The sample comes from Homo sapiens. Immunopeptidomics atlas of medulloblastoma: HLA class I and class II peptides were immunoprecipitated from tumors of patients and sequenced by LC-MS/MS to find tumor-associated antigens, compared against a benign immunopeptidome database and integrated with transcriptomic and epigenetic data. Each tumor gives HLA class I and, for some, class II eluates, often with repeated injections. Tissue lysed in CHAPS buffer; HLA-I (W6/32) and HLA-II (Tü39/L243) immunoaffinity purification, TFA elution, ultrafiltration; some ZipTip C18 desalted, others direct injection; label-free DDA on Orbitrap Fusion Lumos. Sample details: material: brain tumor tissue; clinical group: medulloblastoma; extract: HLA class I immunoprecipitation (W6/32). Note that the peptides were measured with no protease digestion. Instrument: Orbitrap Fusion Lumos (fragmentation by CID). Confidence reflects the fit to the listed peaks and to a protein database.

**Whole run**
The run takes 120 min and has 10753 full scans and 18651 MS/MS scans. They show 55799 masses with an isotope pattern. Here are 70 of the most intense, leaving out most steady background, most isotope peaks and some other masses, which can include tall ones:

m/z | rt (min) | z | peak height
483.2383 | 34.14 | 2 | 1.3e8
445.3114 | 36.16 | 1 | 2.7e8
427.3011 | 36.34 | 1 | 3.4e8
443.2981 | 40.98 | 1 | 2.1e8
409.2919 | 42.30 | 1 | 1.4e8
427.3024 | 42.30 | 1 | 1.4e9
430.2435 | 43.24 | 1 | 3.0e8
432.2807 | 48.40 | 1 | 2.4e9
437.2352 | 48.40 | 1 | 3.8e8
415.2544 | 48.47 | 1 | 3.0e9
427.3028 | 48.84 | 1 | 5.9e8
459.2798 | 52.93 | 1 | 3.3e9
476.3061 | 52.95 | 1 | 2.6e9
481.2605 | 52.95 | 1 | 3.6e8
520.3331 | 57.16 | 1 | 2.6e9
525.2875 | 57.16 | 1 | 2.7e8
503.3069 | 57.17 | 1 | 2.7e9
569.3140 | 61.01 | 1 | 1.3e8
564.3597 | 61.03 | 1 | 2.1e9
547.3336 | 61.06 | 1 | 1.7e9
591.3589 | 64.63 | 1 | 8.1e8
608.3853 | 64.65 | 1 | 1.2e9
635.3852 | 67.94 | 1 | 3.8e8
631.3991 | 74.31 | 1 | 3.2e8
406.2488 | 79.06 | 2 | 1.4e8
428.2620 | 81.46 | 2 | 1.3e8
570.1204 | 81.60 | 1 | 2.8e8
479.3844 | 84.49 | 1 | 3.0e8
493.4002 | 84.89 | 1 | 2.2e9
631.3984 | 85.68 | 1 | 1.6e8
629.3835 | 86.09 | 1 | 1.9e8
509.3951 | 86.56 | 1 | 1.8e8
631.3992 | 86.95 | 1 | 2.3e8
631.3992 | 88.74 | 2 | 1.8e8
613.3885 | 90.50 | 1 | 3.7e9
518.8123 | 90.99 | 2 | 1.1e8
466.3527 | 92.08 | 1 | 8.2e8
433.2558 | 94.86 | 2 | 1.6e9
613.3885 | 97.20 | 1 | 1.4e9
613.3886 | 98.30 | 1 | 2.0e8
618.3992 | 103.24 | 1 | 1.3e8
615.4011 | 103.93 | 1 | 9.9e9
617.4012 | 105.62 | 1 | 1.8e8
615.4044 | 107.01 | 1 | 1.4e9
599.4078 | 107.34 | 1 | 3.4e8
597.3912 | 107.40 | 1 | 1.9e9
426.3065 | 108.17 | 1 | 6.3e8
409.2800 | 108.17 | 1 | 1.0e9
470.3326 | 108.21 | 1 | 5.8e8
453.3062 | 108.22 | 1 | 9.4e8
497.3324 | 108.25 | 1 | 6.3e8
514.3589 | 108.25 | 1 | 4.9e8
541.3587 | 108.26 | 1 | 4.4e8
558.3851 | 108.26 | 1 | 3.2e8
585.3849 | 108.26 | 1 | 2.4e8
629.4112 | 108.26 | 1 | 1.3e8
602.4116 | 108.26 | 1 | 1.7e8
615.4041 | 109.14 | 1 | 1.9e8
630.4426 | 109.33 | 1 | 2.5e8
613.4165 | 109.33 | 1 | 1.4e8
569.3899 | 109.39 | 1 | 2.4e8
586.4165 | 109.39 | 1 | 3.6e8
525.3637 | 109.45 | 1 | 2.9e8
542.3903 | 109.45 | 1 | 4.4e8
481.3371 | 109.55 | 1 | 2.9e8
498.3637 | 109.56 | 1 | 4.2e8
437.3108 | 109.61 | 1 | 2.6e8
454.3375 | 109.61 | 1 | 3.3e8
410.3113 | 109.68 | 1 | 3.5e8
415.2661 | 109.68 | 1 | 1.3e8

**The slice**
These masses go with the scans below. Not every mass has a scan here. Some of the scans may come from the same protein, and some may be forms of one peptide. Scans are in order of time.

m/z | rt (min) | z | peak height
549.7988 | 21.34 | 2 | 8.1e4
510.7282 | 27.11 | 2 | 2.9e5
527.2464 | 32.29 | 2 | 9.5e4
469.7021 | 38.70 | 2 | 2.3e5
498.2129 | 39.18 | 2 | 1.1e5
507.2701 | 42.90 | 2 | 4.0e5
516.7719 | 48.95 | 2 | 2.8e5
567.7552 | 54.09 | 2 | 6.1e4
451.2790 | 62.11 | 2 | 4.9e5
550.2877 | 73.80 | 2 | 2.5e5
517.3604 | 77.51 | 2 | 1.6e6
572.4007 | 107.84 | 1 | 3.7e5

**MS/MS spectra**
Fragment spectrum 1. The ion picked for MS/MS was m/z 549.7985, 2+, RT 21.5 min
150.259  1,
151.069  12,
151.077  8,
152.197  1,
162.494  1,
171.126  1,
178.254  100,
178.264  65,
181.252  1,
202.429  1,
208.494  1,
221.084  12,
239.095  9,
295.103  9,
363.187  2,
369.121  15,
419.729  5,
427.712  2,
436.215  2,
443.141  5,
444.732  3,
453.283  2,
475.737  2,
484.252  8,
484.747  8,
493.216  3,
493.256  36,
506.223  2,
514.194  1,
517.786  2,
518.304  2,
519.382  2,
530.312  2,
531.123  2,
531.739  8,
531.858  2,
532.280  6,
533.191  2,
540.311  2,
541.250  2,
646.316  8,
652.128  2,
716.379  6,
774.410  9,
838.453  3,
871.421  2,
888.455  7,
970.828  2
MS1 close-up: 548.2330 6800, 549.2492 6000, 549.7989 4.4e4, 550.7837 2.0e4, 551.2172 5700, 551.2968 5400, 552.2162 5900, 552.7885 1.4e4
Explained peaks: 532.280 [y4]; 646.316 [y5]; 774.410 [y6]; 888.455 [y7]; 444.732 [y7^2]; 493.256 [y8^2]; 453.283 [b4]; 838.453 [b7]; 419.729 [b7^2]; 484.252 [b8^2]; 871.421 [y7-17]; 436.215 [y7-17^2]; 484.747 [y8-17^2]; 475.737 [b8-17^2]
Proposed sequence: LPNKNRDEL (confidence 99%)

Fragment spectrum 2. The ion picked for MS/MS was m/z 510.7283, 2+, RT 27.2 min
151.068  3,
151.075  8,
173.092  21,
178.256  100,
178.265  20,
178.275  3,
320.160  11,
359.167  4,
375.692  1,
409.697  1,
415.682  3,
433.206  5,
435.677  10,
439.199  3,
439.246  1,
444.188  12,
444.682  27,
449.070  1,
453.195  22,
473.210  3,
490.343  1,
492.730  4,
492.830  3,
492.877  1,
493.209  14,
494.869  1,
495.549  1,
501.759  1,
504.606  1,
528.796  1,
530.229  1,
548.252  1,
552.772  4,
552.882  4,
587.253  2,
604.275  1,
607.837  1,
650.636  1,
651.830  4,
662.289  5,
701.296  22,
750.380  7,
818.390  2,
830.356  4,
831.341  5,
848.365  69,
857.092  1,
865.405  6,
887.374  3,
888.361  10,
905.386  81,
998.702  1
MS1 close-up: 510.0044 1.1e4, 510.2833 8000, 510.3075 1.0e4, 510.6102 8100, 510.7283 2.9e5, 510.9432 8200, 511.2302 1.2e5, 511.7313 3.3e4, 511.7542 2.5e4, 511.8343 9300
Explained peaks: 173.092 [y2]; 320.160 [y3]; 548.252 [y6]; 662.289 [y8]; 818.390 [y9]; 409.697 [y9^2]; 359.167 [b3]; 473.210 [b5]; 530.229 [b6]; 587.253 [b7]; 701.296 [b8]; 848.365 [b9]; 905.386 [b10]; 453.195 [b10^2]; 830.356 [b9-18]; 831.341 [b9-17]; 415.682 [b9-18^2]; 887.374 [b10-18]; 888.361 [b10-17]; 444.188 [b10-18^2]; 444.682 [b10-17^2]
Proposed sequence: DSRGGGGNFGP (confidence 99%)

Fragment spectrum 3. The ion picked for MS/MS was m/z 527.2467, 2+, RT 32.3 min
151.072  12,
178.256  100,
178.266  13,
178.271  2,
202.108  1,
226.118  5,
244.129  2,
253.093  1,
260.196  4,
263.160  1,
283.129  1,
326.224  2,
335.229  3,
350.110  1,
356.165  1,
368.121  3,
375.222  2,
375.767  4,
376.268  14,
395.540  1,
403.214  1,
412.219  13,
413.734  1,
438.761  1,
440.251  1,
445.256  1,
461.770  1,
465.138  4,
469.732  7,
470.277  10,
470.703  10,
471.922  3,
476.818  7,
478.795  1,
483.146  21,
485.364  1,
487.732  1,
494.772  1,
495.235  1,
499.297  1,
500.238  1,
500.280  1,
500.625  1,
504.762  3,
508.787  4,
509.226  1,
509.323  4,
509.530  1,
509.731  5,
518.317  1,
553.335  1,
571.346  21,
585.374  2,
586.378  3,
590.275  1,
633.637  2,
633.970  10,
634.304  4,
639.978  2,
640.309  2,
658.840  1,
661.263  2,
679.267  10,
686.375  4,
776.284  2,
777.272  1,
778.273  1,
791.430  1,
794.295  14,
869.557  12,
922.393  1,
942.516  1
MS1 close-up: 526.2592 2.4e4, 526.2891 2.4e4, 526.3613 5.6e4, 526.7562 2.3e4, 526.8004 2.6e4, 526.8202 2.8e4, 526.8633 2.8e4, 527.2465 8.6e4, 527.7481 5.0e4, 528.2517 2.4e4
Explained peaks: 260.196 [y2]; 375.222 [y3]; 571.346 [y5]; 686.375 [y6]; 412.219 [y7^2]; 469.732 [y8^2]; 368.121 [b3]; 483.146 [b4]; 679.267 [b6]; 794.295 [b7]; 922.393 [b8]; 553.335 [y5-18]; 403.214 [y7-18^2]; 350.110 [b3-18]; 465.138 [b4-18]; 661.263 [b6-18]; 776.284 [b7-18]; 440.251 [int. PVDK]
Proposed sequence: DDHDPVDKI (confidence 99%)

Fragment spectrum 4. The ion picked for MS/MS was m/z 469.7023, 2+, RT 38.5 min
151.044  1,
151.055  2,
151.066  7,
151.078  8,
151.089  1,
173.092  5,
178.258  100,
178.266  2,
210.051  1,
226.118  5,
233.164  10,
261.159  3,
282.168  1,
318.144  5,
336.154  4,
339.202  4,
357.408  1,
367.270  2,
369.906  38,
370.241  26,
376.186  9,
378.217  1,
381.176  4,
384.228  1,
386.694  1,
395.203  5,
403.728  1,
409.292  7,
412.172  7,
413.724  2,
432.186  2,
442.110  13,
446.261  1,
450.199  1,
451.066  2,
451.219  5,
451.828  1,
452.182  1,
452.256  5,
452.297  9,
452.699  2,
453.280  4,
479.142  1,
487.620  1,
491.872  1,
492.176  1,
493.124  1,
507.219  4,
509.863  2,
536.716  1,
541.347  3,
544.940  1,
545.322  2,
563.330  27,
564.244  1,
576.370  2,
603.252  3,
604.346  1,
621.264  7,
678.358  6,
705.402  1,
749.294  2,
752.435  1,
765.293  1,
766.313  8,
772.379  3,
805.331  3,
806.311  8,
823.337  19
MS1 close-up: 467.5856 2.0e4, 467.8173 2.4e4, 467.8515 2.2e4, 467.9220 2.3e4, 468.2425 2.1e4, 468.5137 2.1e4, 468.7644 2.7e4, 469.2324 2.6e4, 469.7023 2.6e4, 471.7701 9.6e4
Explained peaks: 173.092 [y2]; 336.154 [y3]; 450.199 [y4]; 507.219 [y5]; 564.244 [y6]; 621.264 [y7]; 318.144 [b3]; 432.186 [b5]; 603.252 [b7]; 766.313 [b8]; 823.337 [b9]; 749.294 [b8-17]; 805.331 [b9-18]; 806.311 [b9-17]
Proposed sequence: GPYGGGNYGP (confidence 99%)

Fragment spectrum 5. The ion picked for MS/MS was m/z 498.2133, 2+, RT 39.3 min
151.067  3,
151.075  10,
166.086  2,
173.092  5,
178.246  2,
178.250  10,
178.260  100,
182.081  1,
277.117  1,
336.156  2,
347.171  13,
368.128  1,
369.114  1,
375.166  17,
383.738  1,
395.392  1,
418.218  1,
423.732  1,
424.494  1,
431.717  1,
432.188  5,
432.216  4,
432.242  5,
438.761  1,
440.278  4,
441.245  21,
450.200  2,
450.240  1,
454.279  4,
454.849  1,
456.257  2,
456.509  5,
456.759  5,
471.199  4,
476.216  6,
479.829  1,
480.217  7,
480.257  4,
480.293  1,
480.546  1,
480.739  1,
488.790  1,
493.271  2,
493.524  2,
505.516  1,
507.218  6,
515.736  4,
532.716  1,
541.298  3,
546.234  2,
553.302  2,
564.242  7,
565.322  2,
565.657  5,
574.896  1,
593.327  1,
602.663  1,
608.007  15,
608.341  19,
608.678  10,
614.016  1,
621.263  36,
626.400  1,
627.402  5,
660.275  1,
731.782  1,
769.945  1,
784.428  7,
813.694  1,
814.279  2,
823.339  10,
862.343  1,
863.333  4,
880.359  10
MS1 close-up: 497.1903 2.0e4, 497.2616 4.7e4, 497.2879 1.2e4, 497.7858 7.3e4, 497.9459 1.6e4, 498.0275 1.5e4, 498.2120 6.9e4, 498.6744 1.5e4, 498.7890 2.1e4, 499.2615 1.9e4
Against scan 4, the neutral mass is about 57.02 Da heavier. Recurring here: scan 4's y2, y3, y4, y5, y6 and y7. Moved by the same mass: scan 4's b3 to 375.166 (b4 here), b7 to 660.275 (b8 here), b8 to 823.339 (b9 here), b9 to 880.359 (b10 here).
Explained peaks: 173.092 [y2]; 336.156 [y3]; 450.200 [y4]; 507.218 [y5]; 564.242 [y6]; 621.263 [y7]; 375.166 [b4]; 432.188 [b5]; 546.234 [b7]; 660.275 [b8]; 823.339 [b9]; 880.359 [b10]; 471.199 [b6-18]; 862.343 [b10-18]; 863.333 [b10-17]; 347.171 [a4]
Proposed sequence: GGPYGGGNYGP (confidence 99%)

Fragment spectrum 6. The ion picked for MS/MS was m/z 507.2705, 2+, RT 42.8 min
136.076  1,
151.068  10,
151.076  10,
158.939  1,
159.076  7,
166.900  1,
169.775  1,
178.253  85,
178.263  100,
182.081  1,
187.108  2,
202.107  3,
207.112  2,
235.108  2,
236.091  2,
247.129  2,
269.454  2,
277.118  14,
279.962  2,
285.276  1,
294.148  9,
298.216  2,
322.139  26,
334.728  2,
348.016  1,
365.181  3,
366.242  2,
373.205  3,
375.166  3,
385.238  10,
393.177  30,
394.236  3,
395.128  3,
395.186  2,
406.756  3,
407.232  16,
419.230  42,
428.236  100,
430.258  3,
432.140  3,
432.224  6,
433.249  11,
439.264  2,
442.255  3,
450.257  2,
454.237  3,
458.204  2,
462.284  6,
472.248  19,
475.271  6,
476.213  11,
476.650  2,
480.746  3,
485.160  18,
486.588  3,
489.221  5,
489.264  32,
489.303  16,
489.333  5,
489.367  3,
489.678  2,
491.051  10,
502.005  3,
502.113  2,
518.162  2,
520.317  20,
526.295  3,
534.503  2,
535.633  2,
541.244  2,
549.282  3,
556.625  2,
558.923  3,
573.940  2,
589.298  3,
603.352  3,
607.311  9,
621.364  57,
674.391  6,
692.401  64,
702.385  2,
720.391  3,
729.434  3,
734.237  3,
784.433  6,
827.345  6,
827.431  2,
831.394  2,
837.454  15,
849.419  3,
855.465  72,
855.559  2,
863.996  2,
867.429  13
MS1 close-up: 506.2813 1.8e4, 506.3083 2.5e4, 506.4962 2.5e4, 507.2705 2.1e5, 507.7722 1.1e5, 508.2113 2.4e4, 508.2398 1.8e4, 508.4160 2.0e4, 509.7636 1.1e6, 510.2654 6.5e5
Explained peaks: 294.148 [y2]; 407.232 [y3]; 520.317 [y4]; 621.364 [y5]; 692.401 [y6]; 855.465 [y7]; 428.236 [y7^2]; 159.076 [b2]; 322.139 [b3]; 393.177 [b4]; 607.311 [b6]; 720.391 [b7]; 867.429 [b8]; 277.118 [y2-17]; 603.352 [y5-18]; 674.391 [y6-18]; 837.454 [y7-18]; 419.230 [y7-18^2]; 375.166 [b4-18]; 476.213 [b5-18]; 589.298 [b6-18]; 702.385 [b7-18]; 849.419 [b8-18]; 365.181 [a4]; 475.271 [precursor-64^2]; 207.112 [int. AY-28]; 235.108 [int. AY]; 136.076 [immonium Y]
Proposed sequence: SAYATLLM(ox)K (confidence 99%)

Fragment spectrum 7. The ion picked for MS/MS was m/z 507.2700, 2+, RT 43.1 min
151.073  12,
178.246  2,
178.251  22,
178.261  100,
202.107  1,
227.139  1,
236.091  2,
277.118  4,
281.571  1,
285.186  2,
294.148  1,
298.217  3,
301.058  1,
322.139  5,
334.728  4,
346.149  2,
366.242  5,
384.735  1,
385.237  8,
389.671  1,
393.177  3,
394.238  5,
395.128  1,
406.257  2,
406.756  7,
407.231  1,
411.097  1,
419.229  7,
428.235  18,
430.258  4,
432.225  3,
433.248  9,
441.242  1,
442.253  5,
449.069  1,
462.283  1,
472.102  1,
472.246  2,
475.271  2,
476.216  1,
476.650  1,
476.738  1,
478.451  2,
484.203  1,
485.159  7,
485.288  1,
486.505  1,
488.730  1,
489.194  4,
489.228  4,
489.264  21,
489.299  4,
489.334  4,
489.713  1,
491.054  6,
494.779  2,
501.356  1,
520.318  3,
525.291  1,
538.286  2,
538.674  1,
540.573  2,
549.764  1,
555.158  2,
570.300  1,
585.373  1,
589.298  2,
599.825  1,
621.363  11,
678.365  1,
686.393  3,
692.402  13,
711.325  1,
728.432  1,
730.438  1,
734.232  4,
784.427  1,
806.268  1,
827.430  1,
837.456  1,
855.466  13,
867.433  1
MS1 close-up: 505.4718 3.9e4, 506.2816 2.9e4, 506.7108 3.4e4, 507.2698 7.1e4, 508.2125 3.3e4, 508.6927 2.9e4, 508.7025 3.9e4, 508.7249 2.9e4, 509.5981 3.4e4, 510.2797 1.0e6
Same precursor as scan 6 and at about the same time. Shared peaks include that scan's b8, y2, y3, y4, y5, y6, y7 and y7^2.
Explained peaks: 294.148 [y2]; 407.231 [y3]; 520.318 [y4]; 621.363 [y5]; 692.402 [y6]; 855.466 [y7]; 428.235 [y7^2]; 322.139 [b3]; 393.177 [b4]; 867.433 [b8]; 277.118 [y2-17]; 837.456 [y7-18]; 419.229 [y7-18^2]; 476.216 [b5-18]; 589.298 [b6-18]; 475.271 [precursor-64^2]
Proposed sequence: SAYATLLM(ox)K (confidence 99%)

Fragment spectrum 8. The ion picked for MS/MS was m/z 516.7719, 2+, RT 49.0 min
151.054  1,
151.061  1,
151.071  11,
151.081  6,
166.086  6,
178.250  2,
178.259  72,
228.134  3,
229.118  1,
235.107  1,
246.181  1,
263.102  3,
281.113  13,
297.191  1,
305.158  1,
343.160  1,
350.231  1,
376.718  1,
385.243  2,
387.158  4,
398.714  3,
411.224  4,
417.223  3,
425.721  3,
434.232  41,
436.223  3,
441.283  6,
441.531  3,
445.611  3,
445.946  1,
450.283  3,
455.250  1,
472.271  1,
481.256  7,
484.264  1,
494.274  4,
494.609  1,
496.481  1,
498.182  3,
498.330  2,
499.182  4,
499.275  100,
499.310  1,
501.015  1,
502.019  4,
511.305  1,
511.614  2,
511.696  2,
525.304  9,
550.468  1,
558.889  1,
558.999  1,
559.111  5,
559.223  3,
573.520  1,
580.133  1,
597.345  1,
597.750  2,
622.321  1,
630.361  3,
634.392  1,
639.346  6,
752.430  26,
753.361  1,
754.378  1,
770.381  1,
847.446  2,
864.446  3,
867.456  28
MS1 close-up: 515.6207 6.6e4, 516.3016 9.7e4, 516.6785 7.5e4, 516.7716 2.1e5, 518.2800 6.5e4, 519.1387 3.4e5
Explained peaks: 166.086 [y1]; 281.113 [y2]; 864.446 [y7]; 481.256 [y8^2]; 297.191 [b3]; 525.304 [b5]; 639.346 [b6]; 752.430 [b7]; 376.718 [b7^2]; 867.456 [b8]; 434.232 [b8^2]; 263.102 [y2-18]; 622.321 [b6-17]; 425.721 [b8-17^2]; 343.160 [int. EVN]
Proposed sequence: APKEVNLDF (confidence 99%)

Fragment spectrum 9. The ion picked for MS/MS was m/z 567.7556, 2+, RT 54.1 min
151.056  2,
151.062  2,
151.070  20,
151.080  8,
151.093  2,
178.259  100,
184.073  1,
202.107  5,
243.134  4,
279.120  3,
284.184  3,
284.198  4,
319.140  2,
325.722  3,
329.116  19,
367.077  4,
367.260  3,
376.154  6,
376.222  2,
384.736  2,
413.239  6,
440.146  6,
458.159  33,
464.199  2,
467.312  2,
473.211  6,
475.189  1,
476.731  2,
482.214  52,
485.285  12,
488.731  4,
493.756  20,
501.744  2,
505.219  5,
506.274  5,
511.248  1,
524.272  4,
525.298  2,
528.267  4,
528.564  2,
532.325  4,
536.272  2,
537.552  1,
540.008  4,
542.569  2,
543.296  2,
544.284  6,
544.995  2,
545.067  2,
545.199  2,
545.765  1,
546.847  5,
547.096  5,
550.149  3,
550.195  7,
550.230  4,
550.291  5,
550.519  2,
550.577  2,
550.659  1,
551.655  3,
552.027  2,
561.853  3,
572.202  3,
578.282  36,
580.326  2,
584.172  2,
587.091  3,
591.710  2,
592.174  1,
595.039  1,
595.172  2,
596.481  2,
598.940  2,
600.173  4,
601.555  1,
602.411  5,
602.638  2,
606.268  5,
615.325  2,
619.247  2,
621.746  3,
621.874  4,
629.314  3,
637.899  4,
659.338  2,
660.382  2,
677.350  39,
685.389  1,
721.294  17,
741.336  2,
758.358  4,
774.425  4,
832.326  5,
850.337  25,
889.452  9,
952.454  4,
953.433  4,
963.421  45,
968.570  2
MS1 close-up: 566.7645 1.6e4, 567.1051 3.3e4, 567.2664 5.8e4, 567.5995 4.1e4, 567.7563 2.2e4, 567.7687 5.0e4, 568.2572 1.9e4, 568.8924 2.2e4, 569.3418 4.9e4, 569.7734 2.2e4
Explained peaks: 329.116 [y2]; 458.159 [y3]; 578.282 [b5]; 677.350 [b6]; 953.433 [b8]; 440.146 [y3-18]; 376.154 [b3-18]; 659.338 [b6-18]; 550.291 [a5]
Proposed sequence: YTEAIVEM(ox)Y (confidence 99%)
Another precursor seems to contribute: AVIEDTWHY/2 at m/z 567.27, with 284.198 [b3]; 319.140 [y2]; 413.239 [b4]; 505.219 [y3]; 528.267 [b5]; 606.268 [y4]; 629.314 [b6]; 721.294 [y5]; 850.337 [y6]; 952.454 [b8]; 963.421 [y7]

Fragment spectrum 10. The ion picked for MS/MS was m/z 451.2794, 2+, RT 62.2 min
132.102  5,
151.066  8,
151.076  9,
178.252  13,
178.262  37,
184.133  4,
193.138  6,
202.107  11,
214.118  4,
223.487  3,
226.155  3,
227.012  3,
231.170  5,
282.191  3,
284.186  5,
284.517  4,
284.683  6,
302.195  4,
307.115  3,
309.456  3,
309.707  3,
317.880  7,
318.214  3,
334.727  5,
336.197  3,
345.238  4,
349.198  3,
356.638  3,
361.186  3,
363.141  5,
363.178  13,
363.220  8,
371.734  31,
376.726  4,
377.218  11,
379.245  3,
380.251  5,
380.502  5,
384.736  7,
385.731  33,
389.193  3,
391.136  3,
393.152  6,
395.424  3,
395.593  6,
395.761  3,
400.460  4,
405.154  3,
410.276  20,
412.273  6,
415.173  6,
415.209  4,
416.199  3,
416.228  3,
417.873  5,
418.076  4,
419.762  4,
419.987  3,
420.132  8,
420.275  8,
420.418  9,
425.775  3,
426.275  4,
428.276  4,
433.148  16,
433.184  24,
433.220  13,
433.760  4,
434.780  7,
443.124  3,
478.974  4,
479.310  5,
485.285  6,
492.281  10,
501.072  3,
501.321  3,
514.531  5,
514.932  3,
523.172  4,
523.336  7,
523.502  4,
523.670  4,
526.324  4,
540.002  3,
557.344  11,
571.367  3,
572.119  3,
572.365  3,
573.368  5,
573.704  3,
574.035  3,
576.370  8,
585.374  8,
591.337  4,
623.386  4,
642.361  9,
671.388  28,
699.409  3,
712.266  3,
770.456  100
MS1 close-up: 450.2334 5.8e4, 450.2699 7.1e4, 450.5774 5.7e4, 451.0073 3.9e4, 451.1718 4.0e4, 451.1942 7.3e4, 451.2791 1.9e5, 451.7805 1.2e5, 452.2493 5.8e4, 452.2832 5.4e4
Explained peaks: 132.102 [y1]; 231.170 [y2]; 492.281 [y4]; 226.155 [b2]; 410.276 [b4]; 557.344 [b5]; 671.388 [b6]; 336.197 [b6^2]; 770.456 [b7]; 385.731 [b7^2]; 376.726 [b7-18^2]; 377.218 [b7-17^2]; 361.186 [int. FNV]; 642.361 [int. PALFNV]
Proposed sequence: KPALFNVL (confidence 98%)

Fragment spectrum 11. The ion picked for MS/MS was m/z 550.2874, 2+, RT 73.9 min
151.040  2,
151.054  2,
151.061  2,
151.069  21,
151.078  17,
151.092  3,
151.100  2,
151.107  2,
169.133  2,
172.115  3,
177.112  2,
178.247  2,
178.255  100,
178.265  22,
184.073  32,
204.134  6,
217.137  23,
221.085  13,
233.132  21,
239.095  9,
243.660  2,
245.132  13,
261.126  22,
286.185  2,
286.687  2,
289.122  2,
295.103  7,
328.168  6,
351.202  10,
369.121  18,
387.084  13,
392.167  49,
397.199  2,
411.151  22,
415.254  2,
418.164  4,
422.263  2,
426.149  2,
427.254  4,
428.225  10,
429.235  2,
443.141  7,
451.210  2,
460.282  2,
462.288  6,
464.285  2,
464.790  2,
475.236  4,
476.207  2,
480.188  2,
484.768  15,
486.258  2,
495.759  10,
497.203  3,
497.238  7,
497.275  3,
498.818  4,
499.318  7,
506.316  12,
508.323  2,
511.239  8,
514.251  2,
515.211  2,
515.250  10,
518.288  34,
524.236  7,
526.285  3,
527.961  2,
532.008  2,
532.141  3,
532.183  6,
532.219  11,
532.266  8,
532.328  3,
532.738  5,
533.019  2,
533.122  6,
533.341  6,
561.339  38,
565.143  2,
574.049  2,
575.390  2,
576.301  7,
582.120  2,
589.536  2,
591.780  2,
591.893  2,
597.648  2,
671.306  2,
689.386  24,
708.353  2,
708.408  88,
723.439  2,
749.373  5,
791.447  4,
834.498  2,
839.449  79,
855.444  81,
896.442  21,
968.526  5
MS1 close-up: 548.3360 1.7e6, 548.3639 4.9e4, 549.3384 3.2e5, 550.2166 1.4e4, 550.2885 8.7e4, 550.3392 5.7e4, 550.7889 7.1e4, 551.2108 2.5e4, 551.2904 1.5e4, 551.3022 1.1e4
Explained peaks: 204.134 [y2]; 351.202 [y3]; 464.285 [y4]; 561.339 [y5]; 708.408 [y6]; 855.444 [y7]; 428.225 [y7^2]; 968.526 [y8]; 484.768 [y8^2]; 245.132 [b2]; 392.167 [b3]; 749.373 [b6]; 896.442 [b7]; 791.447 [y7-64]; 328.168 [b3-64]; 475.236 [b4-64]; 217.137 [a2]; 518.288 [precursor-64^2]
Proposed sequence: MIM(ox)FPLFGK (confidence 99%)
Another precursor seems to contribute: ISDLFIDNY/2 at m/z 550.27, with 411.151 [y3]; 429.235 [b4]; 524.236 [y4]; 576.301 [b5]; 671.306 [y5]; 689.386 [b6]

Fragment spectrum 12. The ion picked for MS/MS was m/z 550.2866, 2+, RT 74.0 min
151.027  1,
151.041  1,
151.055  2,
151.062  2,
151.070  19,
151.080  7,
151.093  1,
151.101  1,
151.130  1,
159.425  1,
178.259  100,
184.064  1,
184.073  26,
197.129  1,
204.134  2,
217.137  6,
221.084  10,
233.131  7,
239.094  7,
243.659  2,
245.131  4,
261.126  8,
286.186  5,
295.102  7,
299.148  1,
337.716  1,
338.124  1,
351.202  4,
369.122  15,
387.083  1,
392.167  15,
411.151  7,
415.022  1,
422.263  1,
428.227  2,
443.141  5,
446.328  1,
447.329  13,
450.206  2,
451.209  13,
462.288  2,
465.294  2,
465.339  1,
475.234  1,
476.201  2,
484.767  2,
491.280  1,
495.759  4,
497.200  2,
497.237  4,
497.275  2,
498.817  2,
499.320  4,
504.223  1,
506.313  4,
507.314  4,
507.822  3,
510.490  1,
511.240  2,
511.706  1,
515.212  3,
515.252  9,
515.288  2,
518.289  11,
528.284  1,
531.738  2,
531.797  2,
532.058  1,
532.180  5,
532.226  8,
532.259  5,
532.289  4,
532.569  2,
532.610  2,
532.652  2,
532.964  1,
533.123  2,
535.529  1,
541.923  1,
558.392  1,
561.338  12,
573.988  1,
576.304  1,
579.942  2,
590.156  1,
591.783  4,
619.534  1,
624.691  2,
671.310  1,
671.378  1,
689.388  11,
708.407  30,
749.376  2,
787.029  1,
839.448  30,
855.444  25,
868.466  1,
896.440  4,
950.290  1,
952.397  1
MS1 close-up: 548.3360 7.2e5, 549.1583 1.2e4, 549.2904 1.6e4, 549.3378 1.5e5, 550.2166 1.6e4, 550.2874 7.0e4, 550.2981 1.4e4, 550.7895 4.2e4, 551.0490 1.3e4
Same precursor as scan 11 and at about the same time. Shared peaks include that scan's b7, y2, y3, y5, y6, y7, y7^2 and y8^2.
Explained peaks: 204.134 [y2]; 351.202 [y3]; 561.338 [y5]; 708.407 [y6]; 855.444 [y7]; 428.227 [y7^2]; 484.767 [y8^2]; 245.131 [b2]; 392.167 [b3]; 749.376 [b6]; 896.440 [b7]; 475.234 [b4-64]; 217.137 [a2]; 518.289 [precursor-64^2]
Proposed sequence: MIM(ox)FPLFGK (confidence 85%) or M(ox)IMFPLFGK (confidence 10%)
The doubt is over which residue is modified.

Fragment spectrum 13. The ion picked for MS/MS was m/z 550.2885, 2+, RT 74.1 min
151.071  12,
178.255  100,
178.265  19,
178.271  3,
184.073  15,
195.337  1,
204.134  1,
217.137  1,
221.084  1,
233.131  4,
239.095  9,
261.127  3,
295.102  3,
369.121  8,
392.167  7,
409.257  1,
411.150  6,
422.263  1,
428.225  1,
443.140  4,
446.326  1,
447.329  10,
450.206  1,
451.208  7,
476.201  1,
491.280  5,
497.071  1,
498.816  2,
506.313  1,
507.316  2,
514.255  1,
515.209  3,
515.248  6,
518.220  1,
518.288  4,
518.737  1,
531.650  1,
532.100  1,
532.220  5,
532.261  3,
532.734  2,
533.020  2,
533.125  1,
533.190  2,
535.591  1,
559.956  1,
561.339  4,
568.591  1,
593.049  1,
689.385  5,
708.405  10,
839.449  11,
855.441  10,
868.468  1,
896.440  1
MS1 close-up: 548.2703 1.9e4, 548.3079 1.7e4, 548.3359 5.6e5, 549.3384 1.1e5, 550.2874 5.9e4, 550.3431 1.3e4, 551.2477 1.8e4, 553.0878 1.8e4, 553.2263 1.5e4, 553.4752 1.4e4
The same precursor as scan 11 and at about the same time. A modification may sit on another residue here, which would move the fragments between the two sites. Shared peaks include that scan's b3, b7, y2, y5 and y6.
Explained peaks: 204.134 [y2]; 561.339 [y5]; 708.405 [y6]; 839.449 [y7]; 261.127 [b2]; 392.167 [b3]; 896.440 [b7]; 233.131 [a2]; 518.288 [precursor-64^2]
Proposed sequence: M(ox)IMFPLFGK (confidence 65%) or MIM(ox)FPLFGK (confidence 25%)
The doubt is over which residue is modified.

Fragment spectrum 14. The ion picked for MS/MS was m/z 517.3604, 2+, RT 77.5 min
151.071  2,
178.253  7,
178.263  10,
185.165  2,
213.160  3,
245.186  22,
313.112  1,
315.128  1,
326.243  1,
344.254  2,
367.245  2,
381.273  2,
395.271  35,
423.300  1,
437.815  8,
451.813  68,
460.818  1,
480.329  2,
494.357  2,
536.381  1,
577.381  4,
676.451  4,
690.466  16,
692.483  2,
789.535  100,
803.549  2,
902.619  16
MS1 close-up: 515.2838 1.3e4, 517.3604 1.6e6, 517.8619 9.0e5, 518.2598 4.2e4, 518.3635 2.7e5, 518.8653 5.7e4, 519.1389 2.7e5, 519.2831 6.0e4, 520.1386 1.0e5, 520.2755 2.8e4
Explained peaks: 245.186 [y2]; 344.254 [y3]; 460.818 [y8^2]; 367.245 [b3]; 577.381 [b5]; 690.466 [b6]; 789.535 [b7]; 395.271 [b7^2]; 902.619 [b8]; 451.813 [b8^2]; 326.243 [y3-18]; 185.165 [int. LV-28]; 213.160 [int. LV]; 480.329 [int. RPIL]; 536.381 [int. PILVL]; 676.451 [int. PRPILV]
Proposed sequence: IPRPILVLL (confidence 98%)

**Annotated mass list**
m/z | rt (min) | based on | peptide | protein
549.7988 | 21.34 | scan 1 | LPNKNRDEL | TBXAS1
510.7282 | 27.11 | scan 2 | DSRGGGGNFGP | HNRNPA2B1
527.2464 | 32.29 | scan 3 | DDHDPVDKI | HNRNPA2B1
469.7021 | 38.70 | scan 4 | GPYGGGNYGP | HNRNPA2B1
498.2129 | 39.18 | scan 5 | GGPYGGGNYGP | HNRNPA2B1
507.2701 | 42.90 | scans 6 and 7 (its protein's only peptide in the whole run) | SAYATLLM(ox)K | FAM168A (rests on one peptide)
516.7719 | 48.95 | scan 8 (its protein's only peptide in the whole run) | APKEVNLDF | RGS18 (rests on one peptide)
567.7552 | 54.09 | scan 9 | YTEAIVEM(ox)Y | MYH14
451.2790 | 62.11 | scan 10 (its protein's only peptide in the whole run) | KPALFNVL | PBX1 (rests on one peptide)
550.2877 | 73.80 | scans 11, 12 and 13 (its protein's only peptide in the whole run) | MIM(ox)FPLFGK | IMPG2 (rests on one peptide)
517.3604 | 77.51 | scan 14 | IPRPILVLL | TBXAS1
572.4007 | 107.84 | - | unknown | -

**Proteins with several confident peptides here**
- Scans 1 and 14: 2 peptides of Thromboxane-A synthase (TBXAS1, P24557). These scans cover residues 221-229 and 243-251 of its 533 residues.
- Scans 2, 3, 4 and 5: 4 peptides of Heterogeneous nuclear ribonucleoproteins A2/B1 (HNRNPA2B1, P22626). These scans cover residues 161-169, 211-221 and 328-338 of its 353 residues.